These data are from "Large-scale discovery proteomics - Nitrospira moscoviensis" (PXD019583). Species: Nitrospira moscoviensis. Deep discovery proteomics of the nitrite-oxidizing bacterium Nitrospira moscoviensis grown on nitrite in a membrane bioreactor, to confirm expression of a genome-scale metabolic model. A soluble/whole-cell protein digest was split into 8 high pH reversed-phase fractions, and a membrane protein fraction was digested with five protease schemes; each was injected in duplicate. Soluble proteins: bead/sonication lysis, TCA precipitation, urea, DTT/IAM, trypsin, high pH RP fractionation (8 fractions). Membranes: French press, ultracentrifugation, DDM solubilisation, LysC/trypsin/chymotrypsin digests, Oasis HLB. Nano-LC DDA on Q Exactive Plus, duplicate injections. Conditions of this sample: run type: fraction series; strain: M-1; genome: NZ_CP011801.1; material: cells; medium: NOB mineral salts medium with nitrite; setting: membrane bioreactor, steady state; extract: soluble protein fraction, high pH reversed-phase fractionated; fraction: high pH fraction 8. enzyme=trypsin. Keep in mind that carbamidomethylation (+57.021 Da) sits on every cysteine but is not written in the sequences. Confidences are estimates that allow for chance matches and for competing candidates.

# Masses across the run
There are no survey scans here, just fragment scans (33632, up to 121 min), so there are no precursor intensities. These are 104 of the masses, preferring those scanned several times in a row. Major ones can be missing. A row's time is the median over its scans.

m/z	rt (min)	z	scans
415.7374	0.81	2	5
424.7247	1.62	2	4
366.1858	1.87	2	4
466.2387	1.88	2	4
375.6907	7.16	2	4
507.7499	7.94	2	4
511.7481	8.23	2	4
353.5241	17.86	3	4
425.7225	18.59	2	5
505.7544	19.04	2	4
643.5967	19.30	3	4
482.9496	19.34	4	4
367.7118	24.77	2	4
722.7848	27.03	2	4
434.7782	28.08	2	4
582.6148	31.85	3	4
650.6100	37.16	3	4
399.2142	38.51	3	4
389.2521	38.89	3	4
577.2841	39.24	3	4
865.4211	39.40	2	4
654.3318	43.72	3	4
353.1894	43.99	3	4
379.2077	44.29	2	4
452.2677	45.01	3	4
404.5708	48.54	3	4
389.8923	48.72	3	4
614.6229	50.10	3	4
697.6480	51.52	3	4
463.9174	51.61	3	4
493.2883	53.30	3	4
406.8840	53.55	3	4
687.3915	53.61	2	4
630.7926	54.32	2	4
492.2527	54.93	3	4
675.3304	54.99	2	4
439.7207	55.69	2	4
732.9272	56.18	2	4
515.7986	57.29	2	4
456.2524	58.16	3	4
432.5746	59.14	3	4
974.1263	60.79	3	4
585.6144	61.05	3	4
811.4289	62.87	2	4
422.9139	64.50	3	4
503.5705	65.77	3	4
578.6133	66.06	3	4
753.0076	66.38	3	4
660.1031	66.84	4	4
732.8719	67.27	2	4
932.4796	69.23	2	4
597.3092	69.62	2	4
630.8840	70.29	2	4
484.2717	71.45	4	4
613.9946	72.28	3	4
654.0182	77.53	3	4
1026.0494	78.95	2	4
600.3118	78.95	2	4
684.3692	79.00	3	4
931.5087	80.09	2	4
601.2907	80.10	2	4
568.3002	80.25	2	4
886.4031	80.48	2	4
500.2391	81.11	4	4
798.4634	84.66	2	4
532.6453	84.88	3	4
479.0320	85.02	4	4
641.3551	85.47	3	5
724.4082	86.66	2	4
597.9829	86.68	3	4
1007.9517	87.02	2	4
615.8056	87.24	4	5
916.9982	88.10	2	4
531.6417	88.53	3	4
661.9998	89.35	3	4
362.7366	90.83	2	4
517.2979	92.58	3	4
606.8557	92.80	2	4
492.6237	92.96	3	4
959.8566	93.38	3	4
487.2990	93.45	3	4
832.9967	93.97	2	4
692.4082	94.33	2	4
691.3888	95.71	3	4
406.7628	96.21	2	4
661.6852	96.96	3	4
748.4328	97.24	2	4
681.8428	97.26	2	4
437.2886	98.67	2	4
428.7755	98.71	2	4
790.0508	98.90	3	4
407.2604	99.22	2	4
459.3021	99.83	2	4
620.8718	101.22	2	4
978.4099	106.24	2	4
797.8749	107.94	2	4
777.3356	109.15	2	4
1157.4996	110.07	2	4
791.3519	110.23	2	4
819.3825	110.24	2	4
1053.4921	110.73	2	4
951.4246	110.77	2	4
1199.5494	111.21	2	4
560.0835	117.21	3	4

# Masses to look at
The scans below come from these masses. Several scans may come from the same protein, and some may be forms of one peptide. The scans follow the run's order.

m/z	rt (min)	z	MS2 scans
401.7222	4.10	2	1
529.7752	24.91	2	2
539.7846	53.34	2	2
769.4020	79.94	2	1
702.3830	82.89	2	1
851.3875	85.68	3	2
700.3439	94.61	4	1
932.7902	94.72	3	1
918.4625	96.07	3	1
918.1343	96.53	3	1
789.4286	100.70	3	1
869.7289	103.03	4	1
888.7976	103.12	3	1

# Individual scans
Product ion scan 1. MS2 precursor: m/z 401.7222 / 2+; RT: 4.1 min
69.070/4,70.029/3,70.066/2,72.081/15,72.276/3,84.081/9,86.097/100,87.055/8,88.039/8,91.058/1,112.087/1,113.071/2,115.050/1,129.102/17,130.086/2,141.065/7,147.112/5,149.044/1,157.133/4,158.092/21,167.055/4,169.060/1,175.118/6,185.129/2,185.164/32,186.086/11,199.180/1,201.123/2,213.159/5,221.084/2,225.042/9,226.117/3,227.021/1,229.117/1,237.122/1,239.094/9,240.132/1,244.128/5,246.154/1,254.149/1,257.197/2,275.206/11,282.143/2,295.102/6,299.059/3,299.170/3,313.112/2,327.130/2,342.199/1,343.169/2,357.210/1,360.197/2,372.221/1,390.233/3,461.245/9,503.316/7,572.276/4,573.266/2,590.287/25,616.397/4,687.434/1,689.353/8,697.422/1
Top candidate: IVETNAR
Probability: 99%
Protein: Putative RsbT co-antagonist protein rsbRA (NITMOv2_2687, A0A0K2GE18)
Peaks accounted for:
  72.081 imm. V
  86.097 imm. L/I
  87.055 imm. N
  112.087 imm. R-NH3
  158.092 y1-NH3
  175.118 y1
  185.164 a2
  186.086 internal-NA
  201.123 internal-VE-CO
  213.159 b2
  229.117 internal-VE
  246.154 y2
  342.199 b3
  343.169 y3-NH3
  360.197 y3
  461.245 y4
  572.276 y5-H2O
  590.287 y5
  689.353 y6

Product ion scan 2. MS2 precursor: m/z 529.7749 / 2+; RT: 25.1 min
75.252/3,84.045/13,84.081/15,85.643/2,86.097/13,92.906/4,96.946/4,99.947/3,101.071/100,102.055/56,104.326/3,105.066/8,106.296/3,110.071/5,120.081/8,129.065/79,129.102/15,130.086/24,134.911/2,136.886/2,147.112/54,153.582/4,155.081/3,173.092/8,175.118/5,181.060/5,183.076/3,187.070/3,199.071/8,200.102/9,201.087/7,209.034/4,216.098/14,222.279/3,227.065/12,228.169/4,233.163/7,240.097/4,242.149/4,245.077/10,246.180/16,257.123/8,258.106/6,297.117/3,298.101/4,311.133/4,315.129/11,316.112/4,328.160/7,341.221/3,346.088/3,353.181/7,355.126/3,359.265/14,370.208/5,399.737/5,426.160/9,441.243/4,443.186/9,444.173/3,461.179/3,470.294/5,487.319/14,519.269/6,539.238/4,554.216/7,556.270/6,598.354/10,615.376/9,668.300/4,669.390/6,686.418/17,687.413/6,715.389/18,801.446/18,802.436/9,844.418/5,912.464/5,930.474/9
Top candidate: GAEDAQQLVK
Probability: 99%
Protein: Putative RsbT co-antagonist protein rsbRA (NITMOv2_2687, A0A0K2GE18)
Peaks accounted for:
  84.045 imm. E-H2O
  84.081 imm. K-NH3
  86.097 imm. L/I
  101.071 a2
  102.055 imm. E
  129.065 b2
  129.102 y1-H2O
  130.086 y1-NH3
  147.112 y1
  173.092 internal-AE-CO
  183.076 internal-AE-H2O
  187.070 internal-DA
  200.102 internal-AQ
  201.087 internal-AE
  227.065 internal-ED-H2O
  228.169 y2-H2O
  240.097 b3-H2O
  242.149 internal-QL
  245.077 internal-ED
  246.180 y2
  257.123 internal-QQ
  258.106 b3
  298.101 internal-AED-H2O
  315.129 internal-DAQ
  316.112 internal-AED
  328.160 internal-AQQ
  355.126 b4-H2O
  359.265 y3
  370.208 internal-QQL
  426.160 b5-H2O
  441.243 internal-AQQL
  443.186 internal-DAQQ
  444.173 b5
  470.294 y4-NH3
  487.319 y4
  554.216 b6-H2O
  598.354 y5-NH3
  615.376 y5
  669.390 y6-NH3
  686.418 y6
  801.446 y7
  912.464 y8-H2O
  930.474 y8

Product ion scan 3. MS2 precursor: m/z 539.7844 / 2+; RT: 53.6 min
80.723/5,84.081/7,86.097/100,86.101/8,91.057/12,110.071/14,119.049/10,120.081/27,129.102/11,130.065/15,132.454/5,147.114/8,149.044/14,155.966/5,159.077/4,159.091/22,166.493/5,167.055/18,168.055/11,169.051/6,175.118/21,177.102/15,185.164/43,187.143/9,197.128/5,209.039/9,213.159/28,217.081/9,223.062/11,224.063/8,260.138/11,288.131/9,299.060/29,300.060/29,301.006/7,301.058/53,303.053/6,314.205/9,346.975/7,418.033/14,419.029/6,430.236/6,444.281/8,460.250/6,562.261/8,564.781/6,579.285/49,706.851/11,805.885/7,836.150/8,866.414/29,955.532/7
Top candidate: VITWPGSYR
Probability: 98%
Protein: Isocitrate dehydrogenase [NAD] catalytic subunit 5, mitochondrial (IDH, A0A0K2GFJ5)
Peaks accounted for:
  86.097 imm. L/I
  159.091 imm. W
  175.118 y1
  185.164 a2
  213.159 b2
  314.205 b3
  562.261 y5-NH3
  579.285 y5
  866.414 y7

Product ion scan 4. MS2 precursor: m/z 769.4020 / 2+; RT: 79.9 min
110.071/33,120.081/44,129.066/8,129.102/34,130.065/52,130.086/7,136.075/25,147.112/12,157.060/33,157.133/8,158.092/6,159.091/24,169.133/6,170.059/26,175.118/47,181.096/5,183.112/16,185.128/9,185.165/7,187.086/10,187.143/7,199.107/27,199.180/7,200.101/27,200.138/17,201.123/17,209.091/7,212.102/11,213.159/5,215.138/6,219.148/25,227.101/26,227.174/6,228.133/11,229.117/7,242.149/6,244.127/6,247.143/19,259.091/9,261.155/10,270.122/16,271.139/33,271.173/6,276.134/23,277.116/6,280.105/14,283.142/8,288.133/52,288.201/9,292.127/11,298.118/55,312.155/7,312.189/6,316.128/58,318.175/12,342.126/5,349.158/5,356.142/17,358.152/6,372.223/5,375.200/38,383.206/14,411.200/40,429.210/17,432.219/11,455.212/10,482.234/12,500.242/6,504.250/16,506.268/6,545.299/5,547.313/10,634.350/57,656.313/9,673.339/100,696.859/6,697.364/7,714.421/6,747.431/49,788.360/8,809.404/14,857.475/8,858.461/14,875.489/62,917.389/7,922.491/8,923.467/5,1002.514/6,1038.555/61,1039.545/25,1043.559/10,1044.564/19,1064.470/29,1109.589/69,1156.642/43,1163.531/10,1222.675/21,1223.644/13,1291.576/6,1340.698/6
Top candidate: EWIAYQLSSATLR
Probability: 99%
Protein: Putative RsbT co-antagonist protein rsbRA (NITMOv2_2687, A0A0K2GE18)
Peaks accounted for:
  136.075 imm. Y
  158.092 y1-NH3
  159.091 imm. W
  175.118 y1
  271.173 y2-NH3
  288.133 a2
  288.201 y2
  298.118 b2-H2O
  316.128 b2
  372.223 y3-NH3
  411.200 b3-H2O
  429.210 b3
  482.234 b4-H2O
  500.242 b4
  547.313 y5
  634.350 y6
  747.431 y7
  857.475 y8-H2O
  858.461 y8-NH3
  875.489 y8
  1038.555 y9
  1109.589 y10
  1222.675 y11

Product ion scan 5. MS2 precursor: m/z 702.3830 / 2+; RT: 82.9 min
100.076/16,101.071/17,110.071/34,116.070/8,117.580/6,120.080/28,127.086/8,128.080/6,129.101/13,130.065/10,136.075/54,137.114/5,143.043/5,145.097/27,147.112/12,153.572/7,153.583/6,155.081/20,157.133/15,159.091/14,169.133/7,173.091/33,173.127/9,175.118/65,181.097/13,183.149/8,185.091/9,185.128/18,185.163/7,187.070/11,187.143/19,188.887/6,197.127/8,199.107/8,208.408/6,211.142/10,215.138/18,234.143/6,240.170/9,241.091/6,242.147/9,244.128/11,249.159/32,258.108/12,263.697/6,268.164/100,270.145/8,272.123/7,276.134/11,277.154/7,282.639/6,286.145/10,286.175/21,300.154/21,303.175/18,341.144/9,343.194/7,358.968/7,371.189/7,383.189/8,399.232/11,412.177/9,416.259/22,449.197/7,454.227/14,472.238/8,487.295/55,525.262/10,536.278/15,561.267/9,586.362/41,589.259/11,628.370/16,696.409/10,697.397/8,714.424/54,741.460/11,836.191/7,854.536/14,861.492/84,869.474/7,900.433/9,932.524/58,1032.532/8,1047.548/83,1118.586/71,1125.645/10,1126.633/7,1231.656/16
Top candidate: ATLADAFQVALQR
Probability: 99%
Protein: Putative RsbT co-antagonist protein rsbRA (NITMOv2_2687, A0A0K2GE18)
Peaks accounted for:
  101.071 imm. Q
  120.080 imm. F
  145.097 a2
  155.081 b2-H2O
  157.133 internal-LA-CO
  173.091 b2
  175.118 y1
  185.128 internal-LA
  187.070 internal-AD
  187.143 internal-TL-CO
  197.127 internal-TL-H2O
  215.138 internal-TL
  242.147 internal-LQ
  258.108 internal-ADA
  268.164 b3-H2O
  276.134 internal-FQ
  286.145 y2-NH3
  286.175 b3
  300.154 internal-LAD
  303.175 y2
  371.189 internal-LADA
  399.232 y3-NH3
  416.259 y3
  454.227 b5-H2O
  472.238 b5
  487.295 y4
  525.262 b6-H2O
  586.362 y5
  697.397 y6-NH3
  714.424 y6
  861.492 y7
  900.433 b9-NH3
  932.524 y8
  1047.548 y9
  1118.586 y10

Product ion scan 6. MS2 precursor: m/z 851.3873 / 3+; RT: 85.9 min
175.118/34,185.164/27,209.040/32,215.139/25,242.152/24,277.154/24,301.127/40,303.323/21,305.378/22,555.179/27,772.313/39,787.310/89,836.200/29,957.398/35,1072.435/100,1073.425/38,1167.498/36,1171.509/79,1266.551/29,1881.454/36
Top candidate: HYPEMEIGDVIVDNCCMQLVK with an M+2 precursor
Probability: 90%
Protein: Isocitrate dehydrogenase [NAD] catalytic subunit 5, mitochondrial (IDH, A0A0K2GFJ5)
Peaks accounted for:
  301.127 b2
  787.310 b6
  957.398 b8
  1072.435 b9
  1167.498 y9
  1171.509 b10
  1266.551 y10

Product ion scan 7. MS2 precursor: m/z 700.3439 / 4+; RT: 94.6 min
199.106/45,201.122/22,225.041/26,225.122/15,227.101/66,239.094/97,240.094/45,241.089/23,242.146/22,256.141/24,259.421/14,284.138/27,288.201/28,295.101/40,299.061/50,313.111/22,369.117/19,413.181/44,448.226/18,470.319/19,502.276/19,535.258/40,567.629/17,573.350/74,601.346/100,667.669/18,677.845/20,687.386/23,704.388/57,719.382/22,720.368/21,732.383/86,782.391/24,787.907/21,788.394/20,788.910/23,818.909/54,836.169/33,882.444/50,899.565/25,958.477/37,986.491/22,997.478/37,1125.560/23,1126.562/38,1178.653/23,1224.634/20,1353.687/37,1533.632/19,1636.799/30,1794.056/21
Top candidate: RPFTVMPEMAPWEVKDYALSWSR with an M+2 precursor
Probability: 99%
Protein: Putative dioxygenase (NITMOv2_0063, A0A0K2G6F0)
Peaks accounted for:
  201.122 b3(2+)
  413.181 internal-PWE
  448.226 y3
  502.276 b4
  535.258 y4
  573.350 a5
  601.346 b5
  704.388 a6
  719.382 y6
  732.383 b6
  818.909 y13(2+)
  882.444 y7
  958.477 b8
  997.478 y8
  1125.560 y9
  1126.562 y9 M+1
  1224.634 y10
  1353.687 y11
  1636.799 y13

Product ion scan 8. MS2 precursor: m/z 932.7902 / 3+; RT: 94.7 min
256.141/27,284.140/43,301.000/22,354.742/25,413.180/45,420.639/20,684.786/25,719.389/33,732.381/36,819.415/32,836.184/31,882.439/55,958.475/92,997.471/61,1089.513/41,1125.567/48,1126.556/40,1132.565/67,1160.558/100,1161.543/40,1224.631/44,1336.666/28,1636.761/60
Top candidate: RPFTVMPEMAPWEVKDYALSWSR
Probability: 90%
Protein: Putative dioxygenase (NITMOv2_0063, A0A0K2G6F0)
Peaks accounted for:
  256.141 internal-PW-CO
  284.140 internal-PW
  413.180 internal-PWE
  719.389 y6
  732.381 b6
  882.439 y7
  958.475 b8
  997.471 y8
  1089.513 b9
  1125.567 y9
  1132.565 a10
  1160.558 b10
  1224.631 y10
  1336.666 y11-NH3

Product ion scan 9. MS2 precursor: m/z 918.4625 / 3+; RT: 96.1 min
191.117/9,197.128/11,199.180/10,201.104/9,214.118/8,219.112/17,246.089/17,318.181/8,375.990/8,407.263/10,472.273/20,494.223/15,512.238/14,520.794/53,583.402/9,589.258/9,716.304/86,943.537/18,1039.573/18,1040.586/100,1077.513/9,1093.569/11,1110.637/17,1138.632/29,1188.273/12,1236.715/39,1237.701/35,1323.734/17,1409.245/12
Top candidate: AFVCTTVSTAGGQ[Deamidated]FSPVPPVLIMQSR with an M+2 precursor
Probability: 50%
Other possibilities: AFVCTTVSTAGGQFSPVPPVLIMQSR with an M+3 precursor 10%
Protein: Putative dioxygenase (NITMOv2_0063, A0A0K2G6F0), if the peptide is right
Peaks accounted for, taking the likeliest candidate:
  191.117 a2
  197.128 internal-PV
  201.104 b2-H2O
  219.112 b2
  318.181 b3
  407.263 internal-PPVL
  472.273 y8(2+)
  520.794 y9(2+)
  943.537 y8
  1040.586 y9
  1077.513 b11-H2O
  1236.715 y11
  1323.734 y12

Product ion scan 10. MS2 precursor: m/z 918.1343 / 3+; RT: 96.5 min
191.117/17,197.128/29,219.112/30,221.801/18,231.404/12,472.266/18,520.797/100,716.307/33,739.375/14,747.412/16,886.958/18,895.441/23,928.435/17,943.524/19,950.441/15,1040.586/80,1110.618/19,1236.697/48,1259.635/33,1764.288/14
Top candidate: AFVCTTVSTAGGQFSPVPPVLIMQSR with an M+2 precursor
Probability: 60%
Protein: Putative dioxygenase (NITMOv2_0063, A0A0K2G6F0), if the peptide is right
Peaks accounted for:
  191.117 a2
  197.128 internal-PV
  219.112 b2
  472.266 y8(2+)
  520.797 y9(2+)
  747.412 y6
  943.524 y8
  1040.586 y9
  1236.697 y11

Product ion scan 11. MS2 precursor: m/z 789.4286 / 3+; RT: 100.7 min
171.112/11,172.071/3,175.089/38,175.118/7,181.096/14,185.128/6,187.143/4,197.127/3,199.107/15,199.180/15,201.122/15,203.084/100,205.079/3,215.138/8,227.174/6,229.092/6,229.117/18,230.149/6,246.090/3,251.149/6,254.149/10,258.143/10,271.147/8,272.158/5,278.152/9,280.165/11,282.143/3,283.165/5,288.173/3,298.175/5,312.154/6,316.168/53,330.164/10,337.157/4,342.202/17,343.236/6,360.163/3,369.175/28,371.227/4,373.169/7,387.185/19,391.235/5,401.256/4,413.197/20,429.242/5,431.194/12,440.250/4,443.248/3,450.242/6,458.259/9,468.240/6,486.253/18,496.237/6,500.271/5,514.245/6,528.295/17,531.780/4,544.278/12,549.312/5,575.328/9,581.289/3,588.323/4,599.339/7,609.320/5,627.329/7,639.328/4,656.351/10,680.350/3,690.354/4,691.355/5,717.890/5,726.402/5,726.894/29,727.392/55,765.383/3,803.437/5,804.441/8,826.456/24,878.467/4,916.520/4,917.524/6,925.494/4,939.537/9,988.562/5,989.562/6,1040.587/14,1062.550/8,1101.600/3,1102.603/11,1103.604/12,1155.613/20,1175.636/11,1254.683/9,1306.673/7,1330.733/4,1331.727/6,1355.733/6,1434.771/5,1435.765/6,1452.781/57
Top candidate: MAIIDITGVPTVDTLVAQHLMK
Probability: 99%
Protein: Putative RsbT co-antagonist protein rsbRA (NITMOv2_2687, A0A0K2GE18)
Peaks accounted for:
  171.112 internal-VA
  175.089 a2
  181.096 internal-PT-H2O
  185.128 internal-AI
  187.143 internal-IT-CO
  197.127 internal-VP
  199.107 internal-PT
  199.180 internal-II-CO
  201.122 internal-TV
  203.084 b2
  215.138 internal-IT
  227.174 internal-II
  229.117 internal-ID
  251.149 internal-HL
  254.149 internal-GVP
  258.143 internal-TGV
  272.158 internal-ITG
  278.152 y2
  280.165 internal-VPT-H2O
  288.173 a3
  298.175 internal-VPT
  312.154 internal-DIT-H2O
  316.168 b3
  330.164 internal-DIT
  342.202 internal-IID
  371.227 internal-ITGV
  387.185 internal-DITG
  391.235 y3
  443.248 internal-IDIT
  450.242 internal-AQHL
  514.245 internal-PTVDT
  528.295 y4
  544.278 b5
  627.329 internal-PTVDTL
  639.328 y5-NH3
  656.351 y5
  717.890 y13-H2O(2+)
  726.894 y13(2+)
  727.392 y6
  826.456 y7
  939.537 y8
  1040.587 y9
  1155.613 y10
  1254.683 y11
  1355.733 y12
  1434.771 y13-H2O
  1435.765 y13-NH3
  1452.781 y13

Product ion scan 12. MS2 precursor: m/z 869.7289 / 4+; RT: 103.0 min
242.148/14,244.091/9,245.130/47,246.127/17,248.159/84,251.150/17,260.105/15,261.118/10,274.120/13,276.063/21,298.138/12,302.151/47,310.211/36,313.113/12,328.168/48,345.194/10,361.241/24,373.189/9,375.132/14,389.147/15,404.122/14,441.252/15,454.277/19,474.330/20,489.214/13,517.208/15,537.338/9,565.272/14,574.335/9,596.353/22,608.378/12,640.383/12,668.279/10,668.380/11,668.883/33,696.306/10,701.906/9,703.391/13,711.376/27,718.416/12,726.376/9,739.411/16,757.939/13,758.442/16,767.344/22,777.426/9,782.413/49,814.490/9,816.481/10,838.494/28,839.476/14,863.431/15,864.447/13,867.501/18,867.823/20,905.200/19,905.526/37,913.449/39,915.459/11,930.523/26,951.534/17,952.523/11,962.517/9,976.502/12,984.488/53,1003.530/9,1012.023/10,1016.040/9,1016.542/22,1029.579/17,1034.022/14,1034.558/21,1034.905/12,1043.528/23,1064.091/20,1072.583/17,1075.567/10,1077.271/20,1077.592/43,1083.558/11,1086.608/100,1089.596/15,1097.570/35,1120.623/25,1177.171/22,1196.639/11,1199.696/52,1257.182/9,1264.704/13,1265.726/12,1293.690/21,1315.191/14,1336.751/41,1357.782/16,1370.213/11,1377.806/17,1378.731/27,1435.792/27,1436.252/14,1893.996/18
Top candidate: LMGADCIISGIRPQIAQTIVHLGVNLNDIITK with an M+2 precursor
Probability: 95%
Protein: Putative RsbT co-antagonist protein rsbRA (NITMOv2_2687, A0A0K2GE18)
Peaks accounted for:
  244.091 internal-GAD
  245.130 b2
  248.159 y2
  260.105 internal-MGA
  302.151 b3
  345.194 a4
  361.241 y3
  373.189 b4
  375.132 internal-MGAD
  389.147 internal-DCI
  404.122 internal-GADC
  474.330 y4
  668.883 y12(2+)
  703.391 y6
  718.416 y13(2+)
  816.481 y7
  838.494 y23(3+)
  867.501 y24(3+)
  905.200 y25(3+)
  930.523 y8
  962.517 b27(3+)
  1029.579 y9
  1034.558 y28(3+)
  1077.271 y30(3+)
  1086.608 y10
  1199.696 y11
  1336.751 y12

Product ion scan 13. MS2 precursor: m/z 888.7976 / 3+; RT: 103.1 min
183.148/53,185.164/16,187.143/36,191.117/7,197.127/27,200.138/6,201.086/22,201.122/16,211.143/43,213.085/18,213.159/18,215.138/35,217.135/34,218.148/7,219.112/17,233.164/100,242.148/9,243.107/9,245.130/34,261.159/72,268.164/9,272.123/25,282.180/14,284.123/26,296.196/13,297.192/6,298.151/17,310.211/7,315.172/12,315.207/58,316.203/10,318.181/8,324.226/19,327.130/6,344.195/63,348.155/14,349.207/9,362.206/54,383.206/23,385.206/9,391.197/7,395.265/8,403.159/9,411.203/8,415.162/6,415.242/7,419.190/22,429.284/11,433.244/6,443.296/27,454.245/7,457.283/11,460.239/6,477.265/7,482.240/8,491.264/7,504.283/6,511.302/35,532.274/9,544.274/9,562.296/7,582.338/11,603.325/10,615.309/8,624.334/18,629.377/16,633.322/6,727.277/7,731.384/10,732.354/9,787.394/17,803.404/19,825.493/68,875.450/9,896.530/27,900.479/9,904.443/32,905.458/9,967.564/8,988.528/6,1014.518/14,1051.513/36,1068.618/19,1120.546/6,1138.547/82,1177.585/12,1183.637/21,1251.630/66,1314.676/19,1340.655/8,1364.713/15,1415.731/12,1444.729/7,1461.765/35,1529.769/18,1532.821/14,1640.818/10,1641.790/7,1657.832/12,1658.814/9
Top candidate: FLTLFAEAIQNTMDTAAPVWKPAK with an M+1 precursor
Probability: 98%
Protein: Putative RsbT co-antagonist protein rsbRA (NITMOv2_2687, A0A0K2GE18)
Peaks accounted for:
  200.138 y2-H2O
  201.122 y2-NH3
  218.148 y2
  233.164 a2
  261.159 b2
  268.164 internal-APV
  272.123 internal-AEA
  297.192 y3-H2O
  315.207 y3
  344.195 b3-H2O
  348.155 internal-FAE
  362.206 b3
  383.206 internal-PVW
  385.206 internal-AEAI
  419.190 internal-FAEA
  433.244 internal-TLFA
  443.296 y4
  454.245 internal-APVW
  457.283 b4-H2O
  511.302 internal-PVWK
  629.377 y5
  825.493 y7
  875.450 b8-H2O
  896.530 y8
  967.564 y9
  1068.618 y10
  1183.637 y11
  1314.676 y12
  1415.731 y13
  1529.769 y14
  1640.818 y15-NH3
  1657.832 y15

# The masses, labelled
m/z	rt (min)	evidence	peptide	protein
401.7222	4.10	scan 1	IVETNAR	Putative RsbT co-antagonist protein rsbRA (A0A0K2GE18)
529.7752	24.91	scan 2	GAEDAQQLVK	Putative RsbT co-antagonist protein rsbRA (A0A0K2GE18)
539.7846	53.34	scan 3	VITWPGSYR	IDH
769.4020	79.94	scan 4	EWIAYQLSSATLR	Putative RsbT co-antagonist protein rsbRA (A0A0K2GE18)
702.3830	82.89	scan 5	ATLADAFQVALQR	Putative RsbT co-antagonist protein rsbRA (A0A0K2GE18)
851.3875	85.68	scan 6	HYPEMEIGDVIVDNCCMQLVK with an M+2 precursor	IDH
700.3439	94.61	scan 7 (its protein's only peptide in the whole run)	RPFTVMPEMAPWEVKDYALSWSR with an M+2 precursor	Putative dioxygenase (A0A0K2G6F0) (rests on one peptide)
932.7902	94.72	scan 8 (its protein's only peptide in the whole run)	RPFTVMPEMAPWEVKDYALSWSR	Putative dioxygenase (A0A0K2G6F0) (rests on one peptide)
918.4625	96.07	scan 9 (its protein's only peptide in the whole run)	AFVCTTVSTAGGQ[Deamidated]FSPVPPVLIMQSR with an M+2 precursor (only a guess)	Putative dioxygenase (A0A0K2G6F0), if the peptide is right (rests on one peptide)
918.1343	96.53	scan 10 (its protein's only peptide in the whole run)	AFVCTTVSTAGGQFSPVPPVLIMQSR with an M+2 precursor (uncertain)	Putative dioxygenase (A0A0K2G6F0), if the peptide is right (rests on one peptide)
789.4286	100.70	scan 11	MAIIDITGVPTVDTLVAQHLMK	Putative RsbT co-antagonist protein rsbRA (A0A0K2GE18)
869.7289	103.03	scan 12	LMGADCIISGIRPQIAQTIVHLGVNLNDIITK with an M+2 precursor	Putative RsbT co-antagonist protein rsbRA (A0A0K2GE18)
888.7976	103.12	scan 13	FLTLFAEAIQNTMDTAAPVWKPAK with an M+1 precursor	Putative RsbT co-antagonist protein rsbRA (A0A0K2GE18)

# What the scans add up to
- Scans 1, 2, 4, 5, 11, 12 and 13: 7 peptides of Putative RsbT co-antagonist protein rsbRA (NITMOv2_2687, A0A0K2GE18). These scans cover residues 21-33, 49-72, 111-120, 194-222 and 229-273 of its 284 residues.
- Scans 3 and 6: 2 peptides of Isocitrate dehydrogenase [NAD] catalytic subunit 5, mitochondrial (IDH, A0A0K2GFJ5). These scans cover residues 142-150 and 193-213 of its 337 residues.